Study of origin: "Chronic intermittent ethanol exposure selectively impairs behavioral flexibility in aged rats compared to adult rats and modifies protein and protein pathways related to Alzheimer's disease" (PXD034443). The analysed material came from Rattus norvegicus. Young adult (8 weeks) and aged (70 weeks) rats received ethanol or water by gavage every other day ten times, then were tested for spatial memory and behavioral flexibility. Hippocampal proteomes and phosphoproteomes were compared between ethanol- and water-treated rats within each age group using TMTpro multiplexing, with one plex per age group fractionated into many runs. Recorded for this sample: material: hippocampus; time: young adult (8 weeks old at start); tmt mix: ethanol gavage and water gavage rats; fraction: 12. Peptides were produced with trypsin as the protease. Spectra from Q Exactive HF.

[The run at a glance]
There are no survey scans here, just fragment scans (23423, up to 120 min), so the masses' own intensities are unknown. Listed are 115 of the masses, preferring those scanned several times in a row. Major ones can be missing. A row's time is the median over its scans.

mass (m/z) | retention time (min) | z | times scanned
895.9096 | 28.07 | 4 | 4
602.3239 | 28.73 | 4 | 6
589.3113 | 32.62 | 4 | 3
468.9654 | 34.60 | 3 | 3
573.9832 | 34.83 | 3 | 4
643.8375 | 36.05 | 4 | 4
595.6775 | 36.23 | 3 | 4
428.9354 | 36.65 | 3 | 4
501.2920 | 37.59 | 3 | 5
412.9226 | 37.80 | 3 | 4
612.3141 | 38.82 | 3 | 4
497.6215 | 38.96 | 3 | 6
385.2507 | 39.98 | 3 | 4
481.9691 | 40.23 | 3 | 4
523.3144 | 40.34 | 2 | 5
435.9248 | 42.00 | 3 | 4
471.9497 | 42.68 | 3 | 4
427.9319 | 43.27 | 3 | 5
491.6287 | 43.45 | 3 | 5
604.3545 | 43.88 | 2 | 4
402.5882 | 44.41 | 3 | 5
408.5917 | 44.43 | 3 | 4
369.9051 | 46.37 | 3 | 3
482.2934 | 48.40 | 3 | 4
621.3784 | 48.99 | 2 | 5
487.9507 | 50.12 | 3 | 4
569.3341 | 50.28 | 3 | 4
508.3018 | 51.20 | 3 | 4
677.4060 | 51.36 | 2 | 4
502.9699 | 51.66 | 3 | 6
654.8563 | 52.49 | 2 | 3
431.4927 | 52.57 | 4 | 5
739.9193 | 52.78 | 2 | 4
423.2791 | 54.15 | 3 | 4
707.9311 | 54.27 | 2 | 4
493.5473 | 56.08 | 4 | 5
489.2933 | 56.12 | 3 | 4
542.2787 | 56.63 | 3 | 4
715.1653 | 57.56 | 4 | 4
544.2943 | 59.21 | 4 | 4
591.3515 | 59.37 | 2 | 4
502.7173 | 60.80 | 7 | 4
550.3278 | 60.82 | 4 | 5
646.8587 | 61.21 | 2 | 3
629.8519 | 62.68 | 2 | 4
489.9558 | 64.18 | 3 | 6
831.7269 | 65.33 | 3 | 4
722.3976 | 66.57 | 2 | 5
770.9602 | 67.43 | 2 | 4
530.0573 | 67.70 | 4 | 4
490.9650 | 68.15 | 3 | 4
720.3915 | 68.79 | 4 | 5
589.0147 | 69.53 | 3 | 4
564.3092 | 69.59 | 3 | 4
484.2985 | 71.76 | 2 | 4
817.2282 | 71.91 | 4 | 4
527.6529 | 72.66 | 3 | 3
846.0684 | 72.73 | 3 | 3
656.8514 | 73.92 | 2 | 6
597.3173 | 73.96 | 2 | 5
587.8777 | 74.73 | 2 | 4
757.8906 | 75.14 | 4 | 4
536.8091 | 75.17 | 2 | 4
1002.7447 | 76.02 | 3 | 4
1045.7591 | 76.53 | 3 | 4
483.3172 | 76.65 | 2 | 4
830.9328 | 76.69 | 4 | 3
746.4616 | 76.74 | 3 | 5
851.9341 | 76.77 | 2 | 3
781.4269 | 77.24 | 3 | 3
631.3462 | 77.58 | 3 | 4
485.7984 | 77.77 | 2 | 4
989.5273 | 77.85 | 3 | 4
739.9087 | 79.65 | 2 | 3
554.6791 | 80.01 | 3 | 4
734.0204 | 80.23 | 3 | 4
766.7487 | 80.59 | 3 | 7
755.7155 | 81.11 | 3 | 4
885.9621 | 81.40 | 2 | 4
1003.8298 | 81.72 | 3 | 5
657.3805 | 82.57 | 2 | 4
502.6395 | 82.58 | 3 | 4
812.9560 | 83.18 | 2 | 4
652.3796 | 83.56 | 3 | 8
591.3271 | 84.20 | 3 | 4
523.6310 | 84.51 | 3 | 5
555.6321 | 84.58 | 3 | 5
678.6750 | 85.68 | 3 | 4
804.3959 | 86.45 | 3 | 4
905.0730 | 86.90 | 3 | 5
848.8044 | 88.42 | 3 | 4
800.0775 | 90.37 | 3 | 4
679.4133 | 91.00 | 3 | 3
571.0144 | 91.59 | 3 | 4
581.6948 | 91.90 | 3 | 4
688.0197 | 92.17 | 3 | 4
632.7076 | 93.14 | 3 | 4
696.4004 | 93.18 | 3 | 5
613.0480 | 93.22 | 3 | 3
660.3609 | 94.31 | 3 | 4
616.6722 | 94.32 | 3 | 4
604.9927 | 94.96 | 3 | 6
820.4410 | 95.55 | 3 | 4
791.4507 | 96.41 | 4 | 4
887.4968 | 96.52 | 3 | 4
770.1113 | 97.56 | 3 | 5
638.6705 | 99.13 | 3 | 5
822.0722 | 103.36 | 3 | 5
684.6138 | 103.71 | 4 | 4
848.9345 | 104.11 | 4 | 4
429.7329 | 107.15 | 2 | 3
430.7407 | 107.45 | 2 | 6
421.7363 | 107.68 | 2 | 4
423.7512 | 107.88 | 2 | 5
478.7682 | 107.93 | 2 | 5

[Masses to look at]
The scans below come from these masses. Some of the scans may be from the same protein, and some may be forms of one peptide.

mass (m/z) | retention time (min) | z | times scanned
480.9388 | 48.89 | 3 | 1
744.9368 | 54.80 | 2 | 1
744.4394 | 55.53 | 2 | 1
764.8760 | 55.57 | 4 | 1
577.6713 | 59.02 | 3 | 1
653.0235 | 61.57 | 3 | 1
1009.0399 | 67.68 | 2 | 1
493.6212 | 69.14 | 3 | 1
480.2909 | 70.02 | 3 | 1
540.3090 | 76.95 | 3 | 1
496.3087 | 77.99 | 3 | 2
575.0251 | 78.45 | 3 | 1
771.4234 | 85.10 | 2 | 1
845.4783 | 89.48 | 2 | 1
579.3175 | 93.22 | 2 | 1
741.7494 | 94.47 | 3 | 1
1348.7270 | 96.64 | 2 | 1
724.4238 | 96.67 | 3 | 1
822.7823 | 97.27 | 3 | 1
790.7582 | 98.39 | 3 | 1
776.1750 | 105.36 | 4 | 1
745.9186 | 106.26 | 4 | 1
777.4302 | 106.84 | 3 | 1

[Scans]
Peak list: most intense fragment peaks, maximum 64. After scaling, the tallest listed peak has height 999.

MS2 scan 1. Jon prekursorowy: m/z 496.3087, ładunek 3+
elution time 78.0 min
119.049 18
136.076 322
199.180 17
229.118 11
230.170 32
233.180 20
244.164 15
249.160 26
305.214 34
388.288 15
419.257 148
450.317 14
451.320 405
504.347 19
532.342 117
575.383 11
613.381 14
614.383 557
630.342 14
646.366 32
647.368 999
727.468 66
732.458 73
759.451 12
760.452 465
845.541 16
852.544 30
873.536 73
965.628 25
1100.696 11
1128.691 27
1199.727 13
Hits:
1. (tmtpro)-NLDLLYK(tmtpro), 99%
What each peak is:
b(3)	647.368
y(2)	614.383
b(4)	760.452
y(1)	451.320
immonium Y	136.076
b(1)	419.257
b(2)	532.342
b(5)	873.536
a(4)	732.458
y(3)	727.468
tag ion	305.214
a(2)	504.347
a(5)	845.541
b(3)-NH3	630.342
int(LD)	229.118

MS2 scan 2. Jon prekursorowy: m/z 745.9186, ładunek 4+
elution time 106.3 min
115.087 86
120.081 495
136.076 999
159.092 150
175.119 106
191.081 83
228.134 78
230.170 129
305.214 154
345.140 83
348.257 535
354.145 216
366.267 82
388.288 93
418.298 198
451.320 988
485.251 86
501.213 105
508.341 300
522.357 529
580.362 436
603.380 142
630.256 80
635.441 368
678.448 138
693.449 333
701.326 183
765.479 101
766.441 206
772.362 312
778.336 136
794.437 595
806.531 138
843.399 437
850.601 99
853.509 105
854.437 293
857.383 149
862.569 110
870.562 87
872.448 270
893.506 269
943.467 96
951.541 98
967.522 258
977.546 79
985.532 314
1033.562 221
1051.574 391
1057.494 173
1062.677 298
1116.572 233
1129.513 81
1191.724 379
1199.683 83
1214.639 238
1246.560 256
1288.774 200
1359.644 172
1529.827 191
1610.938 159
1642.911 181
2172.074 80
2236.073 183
Hits:
1. (tmtpro)-INFDVTGYIVGANIETYLLEK(tmtpro), 99%
What each peak is:
immonium Y	136.076
y(1)	451.320
b(4)	794.437
immonium F	120.081
y(2)	580.362
b(7)	1051.574
y(3)	693.449
b(5)	893.506
b(8)	1214.639
b(7)-H2O	1033.562
a(4)	766.441
b(1)	418.298
tag ion	305.214
y(4)	806.531
y(7)	1199.683
int(VGA)	228.134

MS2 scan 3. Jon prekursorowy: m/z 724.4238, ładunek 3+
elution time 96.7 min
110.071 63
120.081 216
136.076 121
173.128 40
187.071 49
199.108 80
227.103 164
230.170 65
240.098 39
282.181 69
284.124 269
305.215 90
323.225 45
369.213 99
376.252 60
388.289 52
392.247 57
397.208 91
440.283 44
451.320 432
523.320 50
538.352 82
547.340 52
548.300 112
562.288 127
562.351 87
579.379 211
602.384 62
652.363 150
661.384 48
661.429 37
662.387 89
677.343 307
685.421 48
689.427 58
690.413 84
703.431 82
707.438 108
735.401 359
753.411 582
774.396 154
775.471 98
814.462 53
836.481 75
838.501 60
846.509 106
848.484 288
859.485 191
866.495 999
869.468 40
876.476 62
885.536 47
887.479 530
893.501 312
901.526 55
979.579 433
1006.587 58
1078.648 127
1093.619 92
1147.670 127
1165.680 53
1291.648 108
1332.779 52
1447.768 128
Hits:
1. (tmtpro)-AFETLIVSLGEQQK(tmtpro), 99%
What each peak is:
b(5)	866.495
b(4)	753.411
b(6)	979.579
y(1)	451.320
b(4)-H2O	735.401
y(5)	893.501
b(5)-H2O	848.484
immonium F	120.081
y(2)	579.379
b(3)	652.363
b(8)-H2O	1147.670
b(7)	1078.648
y(3)	707.438
y(7)	1093.619
tag ion	305.215
y(2)-NH3	562.351
y(3)-NH3	690.413
y(4)	836.481
y(5)-NH3	876.476
a(5)	838.501
b(1)	376.252
y(3)-H2O	689.427
y(6)	1006.587
b(8)	1165.680
b(2)	523.320
int(GE)	187.071

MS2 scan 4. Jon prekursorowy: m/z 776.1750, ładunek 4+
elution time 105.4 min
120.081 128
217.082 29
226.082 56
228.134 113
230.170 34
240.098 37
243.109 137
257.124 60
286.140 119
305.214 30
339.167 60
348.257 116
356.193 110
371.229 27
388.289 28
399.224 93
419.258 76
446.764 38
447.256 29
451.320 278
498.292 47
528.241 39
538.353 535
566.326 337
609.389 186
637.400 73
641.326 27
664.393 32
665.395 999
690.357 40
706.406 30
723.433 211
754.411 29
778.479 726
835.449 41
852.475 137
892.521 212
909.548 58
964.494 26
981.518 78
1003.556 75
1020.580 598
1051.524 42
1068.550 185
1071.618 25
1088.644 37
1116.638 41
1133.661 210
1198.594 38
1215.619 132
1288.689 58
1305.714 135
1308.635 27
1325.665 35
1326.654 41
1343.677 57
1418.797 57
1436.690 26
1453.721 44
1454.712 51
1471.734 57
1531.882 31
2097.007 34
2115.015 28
Hits:
1. (tmtpro)-NFVINQIGDILVQQFSEENASK(tmtpro), 99%
What each peak is:
b(3)	665.395
b(4)	778.479
b(6)	1020.580
y(2)	538.353
b(2)	566.326
y(1)	451.320
b(5)	892.521
y(4)	723.433
b(7)	1133.661
y(3)	609.389
y(7)	1068.550
y(5)	852.475
int(NQ)	243.109
b(9)	1305.714
y(8)	1215.619
immonium F	120.081
int(IGD)	286.140
int(IN)	228.134
int(INQ)	356.193
int(IGDI)	399.224
y(6)	981.518
b(1)	419.258
b(6)-NH3	1003.556
a(3)	637.400
int(QQ)	257.124
b(9)-NH3	1288.689
y(10)	1471.734
b(10)	1418.797
y(9)	1343.677
y(10)-NH3	1454.712
y(10)-H2O	1453.721
y(7)-NH3	1051.524
y(9)-NH3	1326.654
b(7)-NH3	1116.638
y(5)-NH3	835.449
y(8)-NH3	1198.594
y(9)-H2O	1325.665
b(11)	1531.882
y(4)-NH3	706.406
tag ion	305.214
int(SE)	217.082
y(6)-NH3	964.494

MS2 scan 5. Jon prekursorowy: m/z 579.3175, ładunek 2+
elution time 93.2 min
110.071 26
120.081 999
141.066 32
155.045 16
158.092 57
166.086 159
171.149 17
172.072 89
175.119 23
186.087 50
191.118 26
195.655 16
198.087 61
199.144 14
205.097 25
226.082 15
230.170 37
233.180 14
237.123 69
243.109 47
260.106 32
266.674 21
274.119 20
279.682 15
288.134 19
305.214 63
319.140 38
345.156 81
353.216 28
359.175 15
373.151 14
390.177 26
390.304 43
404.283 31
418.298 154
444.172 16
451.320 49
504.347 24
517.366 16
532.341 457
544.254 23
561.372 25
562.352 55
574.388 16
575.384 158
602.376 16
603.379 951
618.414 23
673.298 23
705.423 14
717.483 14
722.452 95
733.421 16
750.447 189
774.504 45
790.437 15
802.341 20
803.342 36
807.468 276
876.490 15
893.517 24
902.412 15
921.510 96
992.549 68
Hits:
1. (tmtpro)-LNAFGNAF, 99%
What each peak is:
immonium F	120.081
b(3)	603.379
b(2)	532.341
b(5)	807.468
b(4)	750.447
y(1)	166.086
a(3)	575.384
b(1)	418.298
b(6)	921.510
a(4)	722.452
int(GN)	172.072
y(2)	237.123
b(7)	992.549
tag ion	305.214
int(NA-CO)	158.092
int(NA)	186.087
int(GNA)	243.109
a(1)	390.304
int(FGN)	319.140
y(4)-H2O	390.177
int(FG)	205.097
a(6)	893.517
a(2)	504.347
b(4)-NH3	733.421
b(5)-NH3	790.437

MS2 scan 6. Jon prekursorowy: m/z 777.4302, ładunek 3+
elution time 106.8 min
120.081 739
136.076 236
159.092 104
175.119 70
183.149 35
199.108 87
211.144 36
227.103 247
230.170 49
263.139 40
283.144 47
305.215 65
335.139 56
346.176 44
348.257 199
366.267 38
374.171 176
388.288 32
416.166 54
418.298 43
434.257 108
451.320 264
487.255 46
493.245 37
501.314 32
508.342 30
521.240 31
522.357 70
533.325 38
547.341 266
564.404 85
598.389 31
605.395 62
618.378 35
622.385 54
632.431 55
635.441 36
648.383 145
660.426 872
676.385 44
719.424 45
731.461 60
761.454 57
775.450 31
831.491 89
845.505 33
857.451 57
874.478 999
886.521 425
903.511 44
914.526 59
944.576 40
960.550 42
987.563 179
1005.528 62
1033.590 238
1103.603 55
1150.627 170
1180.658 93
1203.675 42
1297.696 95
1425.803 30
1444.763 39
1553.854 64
Hits:
1. (tmtpro)-ELIPEFFYLPEFLVNR, 99%
What each peak is:
y(7)	874.478
b(3)	660.426
immonium F	120.081
b(5)	886.521
b(2)	547.341
int(PE)	227.103
b(6)	1033.590
immonium Y	136.076
y(8)	987.563
int(PEF)	374.171
y(9)	1150.627
y(5)	648.383
b(1)	434.257
y(10)	1297.696
b(7)	1180.658
int(PE-CO)	199.108
y(1)	175.119
tag ion	305.215
b(10)	1553.854
y(7)-NH3	857.451
a(3)	632.431
int(IPEF)	487.255
y(11)	1444.763
int(IP)	211.144
int(IP-CO)	183.149
y(4)	501.314
int(PEFF)	521.240

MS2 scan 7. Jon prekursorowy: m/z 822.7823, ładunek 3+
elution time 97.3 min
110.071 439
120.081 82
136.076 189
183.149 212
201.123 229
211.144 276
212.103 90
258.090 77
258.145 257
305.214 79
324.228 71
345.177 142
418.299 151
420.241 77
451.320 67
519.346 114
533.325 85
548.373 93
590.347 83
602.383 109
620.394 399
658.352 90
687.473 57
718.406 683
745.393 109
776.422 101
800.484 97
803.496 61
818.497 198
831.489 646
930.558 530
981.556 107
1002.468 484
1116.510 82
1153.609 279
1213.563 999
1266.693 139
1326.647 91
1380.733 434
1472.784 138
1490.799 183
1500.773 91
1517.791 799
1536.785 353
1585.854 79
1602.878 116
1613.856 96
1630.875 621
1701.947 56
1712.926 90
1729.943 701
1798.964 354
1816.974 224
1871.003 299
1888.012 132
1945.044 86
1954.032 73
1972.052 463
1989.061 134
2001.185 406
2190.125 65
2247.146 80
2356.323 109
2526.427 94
Hits:
1. (tmtpro)-DIGQLVPLLPNPC(cam)SPISEGR, 99%
What each peak is:
y(11)	1213.563
b(4)	718.406
b(5)	831.489
b(6)	930.558
y(9)	1002.468
y(14)	1536.785
y(12)	1326.647
y(6)	658.352
b(2)	533.325
b(3)	590.347
y(10)	1116.510
tag ion	305.214
b(1)	420.241
int(PLL)	324.228
a(5)	803.496

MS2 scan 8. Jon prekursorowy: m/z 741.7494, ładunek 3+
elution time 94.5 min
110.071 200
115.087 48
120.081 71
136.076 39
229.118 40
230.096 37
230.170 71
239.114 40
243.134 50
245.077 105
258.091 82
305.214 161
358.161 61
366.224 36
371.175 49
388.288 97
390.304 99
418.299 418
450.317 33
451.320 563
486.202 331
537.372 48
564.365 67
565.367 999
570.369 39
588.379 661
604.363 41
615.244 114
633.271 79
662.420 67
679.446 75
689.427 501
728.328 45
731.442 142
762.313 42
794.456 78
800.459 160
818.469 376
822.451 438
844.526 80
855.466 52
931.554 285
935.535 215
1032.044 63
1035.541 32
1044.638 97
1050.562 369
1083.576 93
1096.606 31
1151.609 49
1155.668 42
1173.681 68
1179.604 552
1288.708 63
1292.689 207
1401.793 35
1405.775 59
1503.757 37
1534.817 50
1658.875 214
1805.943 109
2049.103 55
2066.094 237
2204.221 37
Hits:
1. (tmtpro)-IFPC(cam)LDELLETHK(tmtpro), 99%
What each peak is:
b(2)	565.367
y(2)	588.379
y(1)	451.320
b(7)	1179.604
y(3)	689.427
b(4)	822.451
b(1)	418.299
y(4)	818.469
b(6)	1050.562
int(PC(cam)LD)	486.202
y(5)	931.554
b(5)	935.535
y(11)	1658.875
b(8)	1292.689
immonium H	110.071
tag ion	305.214
y(4)-H2O	800.459
int(PC(cam)LDE)	615.244
y(12)	1805.943
int(DE)	245.077
a(1)	390.304
y(6)	1044.638
int(PC(cam))	258.091
a(4)	794.456
immonium F	120.081
y(7)	1173.681
b(3)	662.420
y(8)	1288.708
int(LDE)	358.161
b(9)	1405.775
int(EL)	243.134
b(10)	1534.817
int(PC(cam)L)	371.175
a(7)	1151.609
a(2)	537.372
int(PC(cam)LDEL)	728.328
y(7)-H2O	1155.668
int(TH)	239.114
int(LD)	229.118
y(2)-H2O	570.369
int(PC(cam)-CO)	230.096
y(9)	1401.793

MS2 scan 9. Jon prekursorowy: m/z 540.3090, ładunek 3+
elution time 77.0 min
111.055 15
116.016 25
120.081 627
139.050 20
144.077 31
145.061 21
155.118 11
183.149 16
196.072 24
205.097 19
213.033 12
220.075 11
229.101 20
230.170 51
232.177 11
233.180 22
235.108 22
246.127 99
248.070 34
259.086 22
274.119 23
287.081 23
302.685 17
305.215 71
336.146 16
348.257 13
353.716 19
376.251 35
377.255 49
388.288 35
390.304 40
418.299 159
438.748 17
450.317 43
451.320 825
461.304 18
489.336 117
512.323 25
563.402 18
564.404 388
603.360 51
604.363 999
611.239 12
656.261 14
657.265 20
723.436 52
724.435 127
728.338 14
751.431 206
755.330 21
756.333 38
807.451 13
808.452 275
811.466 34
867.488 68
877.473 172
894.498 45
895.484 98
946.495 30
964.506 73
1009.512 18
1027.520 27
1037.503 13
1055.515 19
Hits:
1. (tmtpro)-LADFGSC(cam)LK(tmtpro), 99%
What each peak is:
b(3)	604.363
y(1)	451.320
immonium F	120.081
y(2)	564.404
b(5)	808.452
b(4)	751.431
b(6)-H2O	877.473
b(1)	418.299
y(3)	724.435
b(2)	489.336
b(6)	895.484
tag ion	305.215
a(6)	867.488
a(4)	723.436
a(1)	390.304
int(SC(cam))	248.070
y(4)	811.466
a(7)	1027.520
int(GS)	145.061
int(FG)	205.097
b(7)	1055.515
b(7)-H2O	1037.503
int(SC(cam)-CO)	220.075

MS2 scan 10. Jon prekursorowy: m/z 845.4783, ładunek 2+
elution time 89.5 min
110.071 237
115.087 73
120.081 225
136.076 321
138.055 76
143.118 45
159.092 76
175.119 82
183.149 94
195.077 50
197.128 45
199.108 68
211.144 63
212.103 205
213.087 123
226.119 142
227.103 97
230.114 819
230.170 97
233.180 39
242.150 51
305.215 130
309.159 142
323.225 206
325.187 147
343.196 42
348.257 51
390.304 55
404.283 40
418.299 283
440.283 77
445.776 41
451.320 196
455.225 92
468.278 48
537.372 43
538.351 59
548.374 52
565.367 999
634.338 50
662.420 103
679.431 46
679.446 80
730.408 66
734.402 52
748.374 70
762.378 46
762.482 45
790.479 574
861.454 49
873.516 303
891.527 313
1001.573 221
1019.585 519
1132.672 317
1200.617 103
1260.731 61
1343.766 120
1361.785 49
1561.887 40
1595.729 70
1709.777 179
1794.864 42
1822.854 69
Hits:
1. (tmtpro)-LFPQTQIQTVPN, 99%
What each peak is:
b(2)	565.367
y(2)	230.114
b(4)	790.479
b(6)	1019.585
b(7)	1132.672
b(5)	891.527
b(5)-H2O	873.516
b(1)	418.299
immonium F	120.081
b(6)-H2O	1001.573
y(2)-H2O	212.103
int(TQI-H2O)	325.187
int(PQ)	226.119
tag ion	305.215
y(2)-NH3	213.087
b(9)-H2O	1343.766
b(3)	662.420
int(PQTQ)	455.225
b(8)	1260.731
a(1)	390.304
int(QI)	242.150
b(9)	1361.785
a(4)	762.482
int(VP)	197.128
a(2)	537.372
int(TQI)	343.196

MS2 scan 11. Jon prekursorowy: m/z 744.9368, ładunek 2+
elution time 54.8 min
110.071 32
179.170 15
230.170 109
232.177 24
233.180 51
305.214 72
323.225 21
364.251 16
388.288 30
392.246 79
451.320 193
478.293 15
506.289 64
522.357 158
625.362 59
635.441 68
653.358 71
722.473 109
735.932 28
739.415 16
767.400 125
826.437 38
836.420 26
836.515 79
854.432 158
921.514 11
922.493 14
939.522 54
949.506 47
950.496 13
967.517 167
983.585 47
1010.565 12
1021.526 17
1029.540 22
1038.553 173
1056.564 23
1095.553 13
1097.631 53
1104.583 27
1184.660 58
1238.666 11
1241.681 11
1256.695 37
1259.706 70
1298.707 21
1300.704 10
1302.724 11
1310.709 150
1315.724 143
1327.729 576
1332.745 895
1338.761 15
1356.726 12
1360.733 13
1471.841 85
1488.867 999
Hits:
1. (tmtpro)-SNFNSLAK(tmtpro), 99%
What each peak is:
parent	1488.867
y(1)	451.320
b(7)	1038.553
b(6)	967.517
y(2)	522.357
b(5)	854.432
b(4)	767.400
y(4)	722.473
y(5)	836.515
b(1)	392.246
tag ion	305.214
b(3)	653.358
y(3)	635.441
b(2)	506.289
a(3)	625.362
a(6)	939.522
y(7)	1097.631
b(6)-H2O	949.506
y(6)	983.585
a(5)	826.437
parent-H2O^2	735.932
b(5)-H2O	836.420
b(7)-NH3	1021.526
a(1)	364.251
a(2)	478.293
b(6)-NH3	950.496
a(7)	1010.565

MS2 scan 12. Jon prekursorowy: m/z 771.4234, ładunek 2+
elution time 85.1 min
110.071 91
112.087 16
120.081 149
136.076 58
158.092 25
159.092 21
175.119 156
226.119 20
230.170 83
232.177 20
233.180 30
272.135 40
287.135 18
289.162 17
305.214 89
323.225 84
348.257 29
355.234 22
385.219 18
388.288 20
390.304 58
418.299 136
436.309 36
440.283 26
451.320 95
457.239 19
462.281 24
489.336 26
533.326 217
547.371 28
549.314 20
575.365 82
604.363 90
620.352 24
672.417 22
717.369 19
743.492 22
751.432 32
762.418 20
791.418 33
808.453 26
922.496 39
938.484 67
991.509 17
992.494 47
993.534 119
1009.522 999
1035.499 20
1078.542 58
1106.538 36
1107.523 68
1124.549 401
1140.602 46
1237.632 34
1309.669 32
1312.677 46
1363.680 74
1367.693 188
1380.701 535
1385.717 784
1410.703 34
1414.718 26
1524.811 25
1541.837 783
Hits:
1. (tmtpro)-LN(deam)AFGNAFLNR, 99%
What each peak is:
y(9)	1009.522
parent	1541.837
y(10)	1124.549
b(2)	533.326
y(1)	175.119
immonium F	120.081
b(1)	418.299
b(7)	993.534
b(3)	604.363
tag ion	305.214
y(10)-NH3	1107.523
y(8)	938.484
a(1)	390.304
y(9)-NH3	992.494
b(8)	1140.602
y(2)-NH3	272.135
b(6)	922.496
y(7)	791.418
b(4)	751.432
b(5)	808.453
y(1)-NH3	158.092
y(5)	620.352
y(4)	549.314
parent-H2O^2	762.418
y(6)-NH3	717.369
y(3)-NH3	385.219
y(2)	289.162
immonium R-NH3	112.087

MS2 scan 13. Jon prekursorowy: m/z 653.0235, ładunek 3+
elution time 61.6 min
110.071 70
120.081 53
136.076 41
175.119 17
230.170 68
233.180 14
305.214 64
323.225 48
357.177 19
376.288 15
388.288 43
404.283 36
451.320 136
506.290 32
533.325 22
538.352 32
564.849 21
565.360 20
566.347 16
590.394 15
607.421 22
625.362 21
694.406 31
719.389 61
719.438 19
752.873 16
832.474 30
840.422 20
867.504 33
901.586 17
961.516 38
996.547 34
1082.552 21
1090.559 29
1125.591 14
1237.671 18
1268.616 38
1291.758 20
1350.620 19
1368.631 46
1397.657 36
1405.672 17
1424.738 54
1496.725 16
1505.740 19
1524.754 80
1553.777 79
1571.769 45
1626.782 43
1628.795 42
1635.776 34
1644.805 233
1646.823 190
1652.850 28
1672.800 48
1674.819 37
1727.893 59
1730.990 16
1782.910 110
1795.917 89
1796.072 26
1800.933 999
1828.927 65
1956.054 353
Hits:
1. (tmtpro)-VEGELEEMERK(tmtpro), 99%
What each peak is:
y(1)	451.320
y(10)	1553.777
tag ion	305.214
b(4)	719.389
y(9)	1424.738
b(6)	961.516
b(1)	404.283
y(5)	996.547
y(4)	867.504
b(5)	832.474
b(7)	1090.559
y(2)	607.421
b(2)	533.325
y(3)-NH3	719.438
y(2)-NH3	590.394
a(1)	376.288
y(6)	1125.591

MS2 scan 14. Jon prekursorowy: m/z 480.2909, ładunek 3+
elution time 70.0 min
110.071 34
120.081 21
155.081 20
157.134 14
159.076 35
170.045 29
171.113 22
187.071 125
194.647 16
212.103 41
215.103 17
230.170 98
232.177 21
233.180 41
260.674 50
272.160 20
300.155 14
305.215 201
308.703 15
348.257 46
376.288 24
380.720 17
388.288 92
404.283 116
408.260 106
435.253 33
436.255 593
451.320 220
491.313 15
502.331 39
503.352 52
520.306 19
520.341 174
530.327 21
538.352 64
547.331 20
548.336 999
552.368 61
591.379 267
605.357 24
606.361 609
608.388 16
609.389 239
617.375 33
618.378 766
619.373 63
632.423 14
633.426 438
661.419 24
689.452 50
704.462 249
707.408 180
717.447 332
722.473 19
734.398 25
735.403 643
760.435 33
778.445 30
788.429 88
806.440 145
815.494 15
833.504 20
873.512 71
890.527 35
Hits:
1. (tmtpro)-MAVPGVEK(tmtpro), 55%
2. (tmtpro)-MAPVGVEK(tmtpro), 20%
3. another sequence or form, 25%
These differ by one swap of neighbours.
What each peak is (first sequence):
b(3)	606.361
b(1)	436.255
y(1)	451.320
tag ion	305.215
a(1)	408.260
b(5)	760.435
y(3)-H2O	661.419
y(5)	833.504
y(5)-H2O	815.494

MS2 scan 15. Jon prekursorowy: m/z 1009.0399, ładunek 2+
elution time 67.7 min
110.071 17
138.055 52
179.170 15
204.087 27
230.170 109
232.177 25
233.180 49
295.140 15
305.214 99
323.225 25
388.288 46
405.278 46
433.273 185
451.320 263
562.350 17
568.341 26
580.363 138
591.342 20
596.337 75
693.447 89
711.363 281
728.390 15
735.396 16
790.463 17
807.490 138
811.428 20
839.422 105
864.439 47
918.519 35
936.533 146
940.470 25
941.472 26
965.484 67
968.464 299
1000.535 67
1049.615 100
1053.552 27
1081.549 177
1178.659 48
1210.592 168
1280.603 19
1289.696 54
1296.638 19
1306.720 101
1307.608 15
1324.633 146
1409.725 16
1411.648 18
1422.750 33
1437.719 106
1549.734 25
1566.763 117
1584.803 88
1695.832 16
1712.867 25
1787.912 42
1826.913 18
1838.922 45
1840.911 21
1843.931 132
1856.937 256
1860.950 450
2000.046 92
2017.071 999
Hits:
1. (tmtpro)-QYDQEIENLEK(tmtpro), 99%
What each peak is:
parent	2017.071
b(5)	968.464
b(3)	711.363
y(1)	451.320
b(1)	433.273
b(6)	1081.549
b(7)	1210.592
y(5)	936.533
b(8)	1324.633
y(2)	580.363
y(4)	807.490
b(10)	1566.763
b(9)	1437.719
b(4)	839.422
y(8)	1306.720
y(6)	1049.615
tag ion	305.214
y(3)	693.447
y(10)	1584.803
b(2)	596.337
parent-NH3^2	1000.535
y(8)-NH3	1289.696
y(7)	1178.659
a(1)	405.278
y(5)-H2O	918.519
a(6)	1053.552
a(5) iso1	941.472
a(2)	568.341
a(5)	940.470
b(10)-NH3	1549.734
a(4)	811.428
a(8)	1296.638
y(4)-NH3	790.463
y(2)-H2O	562.350
a(9)	1409.725
b(8)-NH3	1307.608

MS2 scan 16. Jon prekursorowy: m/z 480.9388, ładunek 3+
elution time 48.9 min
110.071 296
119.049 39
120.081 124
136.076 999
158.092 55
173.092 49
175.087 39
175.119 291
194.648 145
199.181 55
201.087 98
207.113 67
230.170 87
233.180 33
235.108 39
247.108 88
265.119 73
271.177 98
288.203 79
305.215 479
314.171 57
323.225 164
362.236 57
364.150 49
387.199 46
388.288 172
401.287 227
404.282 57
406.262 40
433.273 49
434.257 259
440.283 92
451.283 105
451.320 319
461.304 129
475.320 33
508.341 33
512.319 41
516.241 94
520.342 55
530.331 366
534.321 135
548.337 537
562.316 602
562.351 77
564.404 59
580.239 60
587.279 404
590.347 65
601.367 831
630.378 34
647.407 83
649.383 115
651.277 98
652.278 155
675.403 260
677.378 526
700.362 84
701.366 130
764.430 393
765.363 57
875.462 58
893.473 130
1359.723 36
Hits:
1. DK(tmtpro)EYAEIIR, 99%
What each peak is:
immonium Y	136.076
y(5)	601.367
b(2)	548.337
b(3)	677.378
tag ion	305.215
y(6)	764.430
y(4)	530.331
y(1)	175.119
y(3)	401.287
y(7)	893.473
a(3)	649.383
int(AE)	201.087
y(2)-NH3	271.177
y(2)	288.203
int(K(tmtpro)E)	562.351
int(YA-CO)	207.113
y(7)-H2O	875.462
int(AEI)	314.171
y(1)-NH3	158.092
a(2)	520.342
int(EYA)	364.150
int(AE-CO)	173.092
y(4)-H2O	512.319
int(YA)	235.108

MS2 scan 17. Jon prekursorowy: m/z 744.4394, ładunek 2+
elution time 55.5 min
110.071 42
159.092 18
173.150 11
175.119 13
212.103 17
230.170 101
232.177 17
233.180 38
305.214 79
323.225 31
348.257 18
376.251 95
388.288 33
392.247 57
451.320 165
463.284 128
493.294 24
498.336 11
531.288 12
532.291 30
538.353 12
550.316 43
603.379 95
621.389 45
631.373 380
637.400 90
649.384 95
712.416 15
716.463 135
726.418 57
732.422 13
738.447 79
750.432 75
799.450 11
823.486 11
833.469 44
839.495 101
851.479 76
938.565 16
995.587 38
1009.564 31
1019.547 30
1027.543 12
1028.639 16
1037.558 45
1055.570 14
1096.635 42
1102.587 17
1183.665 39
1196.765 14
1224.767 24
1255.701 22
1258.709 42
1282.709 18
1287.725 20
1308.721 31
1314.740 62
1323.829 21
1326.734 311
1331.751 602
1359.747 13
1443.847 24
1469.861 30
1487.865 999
Hits:
1. (tmtpro)-STGVTTWK(tmtpro), 99%
What each peak is:
parent	1487.865
b(4)-H2O	631.373
y(1)	451.320
y(4)	839.495
b(4)	649.384
y(2)	637.400
y(3)	738.447
tag ion	305.214
b(6)	851.479
b(5)	750.432
b(1)	392.247
a(4)	621.389
b(7)	1037.558
b(6)-H2O	833.469
b(3)	550.316
y(7)	1096.635
y(6)	995.587
a(7)	1009.564
b(7)-H2O	1019.547
b(2)	493.294
immonium W	159.092
y(5)	938.565
b(5)-H2O	732.422
a(6)	823.486

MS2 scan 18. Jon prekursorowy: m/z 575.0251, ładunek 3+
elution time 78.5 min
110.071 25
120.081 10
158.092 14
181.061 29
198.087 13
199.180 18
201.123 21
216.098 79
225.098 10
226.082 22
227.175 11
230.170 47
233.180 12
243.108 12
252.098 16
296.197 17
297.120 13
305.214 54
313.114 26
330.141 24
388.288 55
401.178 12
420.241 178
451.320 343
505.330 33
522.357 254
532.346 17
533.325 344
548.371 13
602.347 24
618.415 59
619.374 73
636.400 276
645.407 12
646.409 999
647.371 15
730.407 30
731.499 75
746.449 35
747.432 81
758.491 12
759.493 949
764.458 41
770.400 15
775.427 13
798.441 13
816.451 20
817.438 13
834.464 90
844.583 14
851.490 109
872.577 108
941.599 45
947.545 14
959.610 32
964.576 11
Hits:
1. (tmtpro)-DILLISQNAK(tmtpro), 99%
What each peak is:
b(3)	646.409
b(4)	759.493
b(2)	533.325
y(1)	451.320
y(3)	636.400
y(2)	522.357
b(1)	420.241
y(5)	851.490
b(5)	872.577
y(5)-NH3	834.464
y(4)-NH3	747.432
int(SQ)	216.098
a(4)	731.499
y(3)-NH3	619.374
a(3)	618.415
tag ion	305.214
b(6)-H2O	941.599
y(4)	764.458
y(4)-H2O	746.449
a(2)	505.330
b(6)	959.610
int(SQN)	330.141
int(IS)	201.123
int(IL-CO)	199.180
a(5)	844.583
y(6)-NH3	947.545
int(SQ-H2O)	198.087
int(SQNA)	401.178
int(QN)	243.108
y(6)	964.576
int(IL)	227.175

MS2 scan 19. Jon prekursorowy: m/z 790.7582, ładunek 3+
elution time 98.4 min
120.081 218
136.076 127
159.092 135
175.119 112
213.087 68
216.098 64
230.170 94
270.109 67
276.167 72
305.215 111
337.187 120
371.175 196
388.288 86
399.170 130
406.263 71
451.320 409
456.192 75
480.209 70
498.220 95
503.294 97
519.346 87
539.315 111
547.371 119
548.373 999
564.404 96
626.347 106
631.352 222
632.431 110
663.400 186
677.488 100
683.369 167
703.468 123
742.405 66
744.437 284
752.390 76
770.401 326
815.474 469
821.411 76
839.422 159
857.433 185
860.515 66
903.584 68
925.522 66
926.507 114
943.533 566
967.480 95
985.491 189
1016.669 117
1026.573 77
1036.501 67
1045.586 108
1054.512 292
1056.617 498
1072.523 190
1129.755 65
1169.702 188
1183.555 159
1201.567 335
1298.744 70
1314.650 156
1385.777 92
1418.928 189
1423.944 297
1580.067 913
Hits:
1. (tmtpro)-SFSGSSQSEIIQAIQNLTR, 99%
What each peak is:
y(8)	943.533
y(9)	1056.617
y(7)	815.474
b(9)	1201.567
b(5)	770.401
b(8)-H2O	1054.512
y(6)	744.437
y(5)	631.352
immonium F	120.081
b(8)	1072.523
b(7)	985.491
y(10)	1169.702
b(6)	857.433
b(4)	683.369
b(6)-H2O	839.422
b(9)-H2O	1183.555
b(10)	1314.650
y(8)-NH3	926.507
y(1)	175.119
tag ion	305.215
b(2)	539.315
b(3)	626.347
y(4)	503.294
b(7)-H2O	967.480
y(12)	1385.777
b(5)-H2O	752.390
y(2)	276.167
y(11)	1298.744
a(5)	742.405
y(8)-H2O	925.522
int(SQ)	216.098

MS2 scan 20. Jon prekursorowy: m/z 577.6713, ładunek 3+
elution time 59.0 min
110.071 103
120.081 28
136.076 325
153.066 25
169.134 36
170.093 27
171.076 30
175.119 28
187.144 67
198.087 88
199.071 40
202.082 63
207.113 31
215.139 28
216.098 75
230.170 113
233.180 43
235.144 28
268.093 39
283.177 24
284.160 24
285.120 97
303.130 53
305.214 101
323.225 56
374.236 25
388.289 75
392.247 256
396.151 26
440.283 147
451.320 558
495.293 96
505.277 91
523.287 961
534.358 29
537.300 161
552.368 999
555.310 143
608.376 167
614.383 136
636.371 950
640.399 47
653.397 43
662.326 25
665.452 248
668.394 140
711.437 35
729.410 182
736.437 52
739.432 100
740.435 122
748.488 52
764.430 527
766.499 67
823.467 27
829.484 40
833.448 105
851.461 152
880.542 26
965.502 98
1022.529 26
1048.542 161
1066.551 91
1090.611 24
Hits:
1. (tmtpro)-SMIQSNTLTK(tmtpro), 99%
What each peak is:
y(2)	552.368
b(2)	523.287
b(3)	636.371
y(1)	451.320
b(4)	764.430
b(1)	392.247
y(3)	665.452
a(3)	608.376
b(7)-H2O	1048.542
b(5)	851.461
b(5)-H2O	833.448
tag ion	305.214
b(6)	965.502
int(SNT-H2O)	285.120
a(2)	495.293
b(2)-H2O	505.277
b(7)	1066.551
int(QS-H2O)	198.087
int(QS)	216.098
y(4)	766.499
int(TL-CO)	187.144
int(SN)	202.082
int(SNT)	303.130
a(4)	736.437
y(4)-H2O	748.488
y(2)-H2O	534.358
int(TL)	215.139
a(5)	823.467
y(5)	880.542

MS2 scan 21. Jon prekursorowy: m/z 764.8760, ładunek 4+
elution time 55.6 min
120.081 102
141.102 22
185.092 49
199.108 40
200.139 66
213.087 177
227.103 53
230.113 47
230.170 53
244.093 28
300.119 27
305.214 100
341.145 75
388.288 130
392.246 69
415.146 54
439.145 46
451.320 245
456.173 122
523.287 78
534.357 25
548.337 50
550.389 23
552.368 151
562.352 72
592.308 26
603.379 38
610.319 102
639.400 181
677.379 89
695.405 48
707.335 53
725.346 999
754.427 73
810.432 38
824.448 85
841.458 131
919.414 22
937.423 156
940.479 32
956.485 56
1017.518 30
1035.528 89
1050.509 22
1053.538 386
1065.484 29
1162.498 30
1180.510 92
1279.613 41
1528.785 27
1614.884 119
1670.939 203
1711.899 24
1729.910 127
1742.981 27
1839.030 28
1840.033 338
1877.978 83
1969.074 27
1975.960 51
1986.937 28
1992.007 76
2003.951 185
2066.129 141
Hits:
1. (tmtpro)-SMSDPDQDFDK(tmtpro)EPDSDSTK(tmtpro), 99%
What each peak is:
b(4)	725.346
y(7)	1053.538
y(1)	451.320
b(12)	2003.951
y(3)	639.400
int(DP)	213.087
b(6)	937.423
y(2)	552.368
y(5)	841.458
y(10)	1729.910
int(DPDQ)	456.173
y(9)	1614.884
immonium F	120.081
b(3)	610.319
tag ion	305.214
b(8)	1180.510
y(7)-H2O	1035.528
int(DK(tmtpro)E)	677.379
int(FDK(tmtpro)E)	824.448
b(2)	523.287
y(12)	1992.007
int(PDQ)	341.145
y(4)	754.427
int(K(tmtpro)E)	562.352
b(1)	392.246
y(6)	956.485
int(SDPD)	415.146
b(4)-H2O	707.335
int(EP)	227.103
a(12)	1975.960
int(DK(tmtpro))	548.337
int(DP-CO)	185.092
int(FDK(tmtpro))	695.405
int(EP-CO)	199.108
int(DFDK(tmtpro))	810.432
b(8)-H2O	1162.498
b(7)	1065.484
int(DQ)	244.093
b(12)-NH3	1986.937
int(SDP)	300.119
b(3)-H2O	592.308
y(2)-H2O	534.357
y(10)-H2O	1711.899
b(6)-H2O	919.414

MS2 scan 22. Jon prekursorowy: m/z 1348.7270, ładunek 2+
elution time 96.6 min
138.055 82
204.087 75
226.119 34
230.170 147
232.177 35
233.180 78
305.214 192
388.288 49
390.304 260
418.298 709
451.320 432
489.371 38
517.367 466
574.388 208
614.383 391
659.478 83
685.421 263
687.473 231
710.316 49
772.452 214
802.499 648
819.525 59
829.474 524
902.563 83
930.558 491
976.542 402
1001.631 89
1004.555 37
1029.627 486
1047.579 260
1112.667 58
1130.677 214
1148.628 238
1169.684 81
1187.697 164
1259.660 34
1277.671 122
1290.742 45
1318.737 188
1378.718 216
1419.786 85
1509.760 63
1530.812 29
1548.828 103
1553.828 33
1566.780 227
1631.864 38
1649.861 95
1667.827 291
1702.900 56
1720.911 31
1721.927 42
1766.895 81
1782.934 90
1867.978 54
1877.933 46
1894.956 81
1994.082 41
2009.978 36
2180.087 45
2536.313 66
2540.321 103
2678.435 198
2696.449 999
Hits:
1. (tmtpro)-IVGLDQVTGMTETAFGSAYK(tmtpro), 99%
What each peak is:
parent	2696.449
b(1)	418.298
b(5)	802.499
y(5)	829.474
b(6)	930.558
b(7)	1029.627
b(2)	517.367
y(1)	451.320
y(6)	976.542
y(2)	614.383
y(13)	1667.827
y(3)	685.421
a(1)	390.304
y(7)	1047.579
y(8)	1148.628
b(4)	687.473
y(12)	1566.780
y(10)	1378.718
b(8)	1130.677
y(4)	772.452
b(3)	574.388
tag ion	305.214
b(10)	1318.737
b(9)	1187.697
y(9)	1277.671
b(12)	1548.828
b(13)	1649.861
a(7)	1001.631
b(11)	1419.786
a(4)	659.478
a(6)	902.563
y(14)	1766.895
y(15)	1894.956
b(9)-H2O	1169.684
y(11)	1509.760
b(8)-H2O	1112.667
b(14)-H2O	1702.900
b(15)	1867.978
y(15)-NH3	1877.933
a(10)	1290.742
y(18)	2180.087
b(14) iso1	1721.927
a(2)	489.371
b(13)-H2O	1631.864
y(16)	2009.978
y(9)-H2O	1259.660
b(14)	1720.911
b(12)-H2O	1530.812

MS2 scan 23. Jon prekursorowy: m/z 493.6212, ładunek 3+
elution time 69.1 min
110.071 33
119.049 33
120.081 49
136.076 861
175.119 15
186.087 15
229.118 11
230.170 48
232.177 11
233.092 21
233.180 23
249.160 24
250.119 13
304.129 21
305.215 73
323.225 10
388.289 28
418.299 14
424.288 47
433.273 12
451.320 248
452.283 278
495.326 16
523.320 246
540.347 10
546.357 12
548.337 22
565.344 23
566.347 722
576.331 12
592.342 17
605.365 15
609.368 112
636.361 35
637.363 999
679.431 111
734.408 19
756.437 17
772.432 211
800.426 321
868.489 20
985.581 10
Hits:
1. (tmtpro)-FANYIDK(tmtpro), 99%
What each peak is:
b(3)	637.363
immonium Y	136.076
y(2)	566.347
b(4)	800.426
b(1)	452.283
y(1)	451.320
b(2)	523.320
a(4)	772.432
a(3)	609.368
y(3)	679.431
tag ion	305.215
immonium F	120.081
a(1)	424.288
y(2)-H2O	548.337
a(2)	495.326
int(AN)	186.087
int(ID)	229.118

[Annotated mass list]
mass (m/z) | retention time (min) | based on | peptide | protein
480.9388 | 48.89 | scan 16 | DK(tmtpro)EYAEIIR | Ube2r2
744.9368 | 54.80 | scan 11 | (tmtpro)-SNFNSLAK(tmtpro) | Abhd11
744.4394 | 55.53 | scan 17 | (tmtpro)-STGVTTWK(tmtpro) | Itih3
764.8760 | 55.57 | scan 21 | (tmtpro)-SMSDPDQDFDK(tmtpro)EPDSDSTK(tmtpro) | Cdc42bpb
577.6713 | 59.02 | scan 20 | (tmtpro)-SMIQSNTLTK(tmtpro) | Cdc42bpb
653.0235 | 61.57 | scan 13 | (tmtpro)-VEGELEEMERK(tmtpro) | Myh10
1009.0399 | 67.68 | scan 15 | (tmtpro)-QYDQEIENLEK(tmtpro) | Slk
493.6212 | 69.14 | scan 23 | (tmtpro)-FANYIDK(tmtpro) | Vim
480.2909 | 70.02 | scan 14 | (tmtpro)-MAVPGVEK(tmtpro) (uncertain) | -
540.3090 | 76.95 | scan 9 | (tmtpro)-LADFGSC(cam)LK(tmtpro) | Cdc42bpb (or a close relative)
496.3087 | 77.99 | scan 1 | (tmtpro)-NLDLLYK(tmtpro) | Dync1li2
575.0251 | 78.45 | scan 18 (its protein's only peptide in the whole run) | (tmtpro)-DILLISQNAK(tmtpro) | Igh-1a (rests on one peptide)
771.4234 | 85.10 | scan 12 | (tmtpro)-LN(deam)AFGNAFLNR | Ehd1 (or a close relative)
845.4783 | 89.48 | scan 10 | (tmtpro)-LFPQTQIQTVPN | Abhd11
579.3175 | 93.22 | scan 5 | (tmtpro)-LNAFGNAF | Ehd1 (or a close relative)
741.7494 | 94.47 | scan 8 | (tmtpro)-IFPC(cam)LDELLETHK(tmtpro) | Arhgef28
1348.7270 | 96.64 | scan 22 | (tmtpro)-IVGLDQVTGMTETAFGSAYK(tmtpro) | Myh10
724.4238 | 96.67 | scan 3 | (tmtpro)-AFETLIVSLGEQQK(tmtpro) | Lyst
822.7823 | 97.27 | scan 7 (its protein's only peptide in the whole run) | (tmtpro)-DIGQLVPLLPNPC(cam)SPISEGR | Fam124a (rests on one peptide)
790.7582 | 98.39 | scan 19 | (tmtpro)-SFSGSSQSEIIQAIQNLTR | Arhgef28
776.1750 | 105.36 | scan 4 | (tmtpro)-NFVINQIGDILVQQFSEENASK(tmtpro) | Arhgef28
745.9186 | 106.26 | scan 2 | (tmtpro)-INFDVTGYIVGANIETYLLEK(tmtpro) | Myh10 (or a close relative)
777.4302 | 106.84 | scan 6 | (tmtpro)-ELIPEFFYLPEFLVNR | Lyst

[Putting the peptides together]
- Scans 2, 13 and 22: 3 peptides of Myosin-10 (Myh10, Q9JLT0). These scans cover residues 248-268, 625-644 and 871-881 of its 1976 residues. 1 of the peptides could also come from a close relative.
- Scans 3 and 6: 2 peptides of Lysosomal-trafficking regulator (Lyst, A0A8I6B436). These scans cover residues 819-832 and 3331-3346 of its 3840 residues.
- Scans 4, 8 and 19: 3 peptides of Rho guanine nucleotide exchange factor 28 (Arhgef28, P0C6P5). These scans cover residues 892-904, 924-945 and 1360-1378 of its 1700 residues.
- Scans 5 and 12: 2 peptides of EH domain-containing protein 1 (Ehd1, Q641Z6). These scans cover residues 125-135 of its 534 residues. Each could also come from a close relative.
- Scans 9, 20 and 21: 3 peptides of Serine/threonine-protein kinase MRCK beta (Cdc42bpb, Q7TT49). These scans cover residues 216-224, 417-426 and 1659-1677 of its 1713 residues. 1 of the peptides could also come from a close relative.
- Scans 10 and 11: 2 peptides of sn-1-specific diacylglycerol lipase ABHD11 (Abhd11, A0A8I6AS56). These scans cover residues 107-114 and 309-320 of its 342 residues.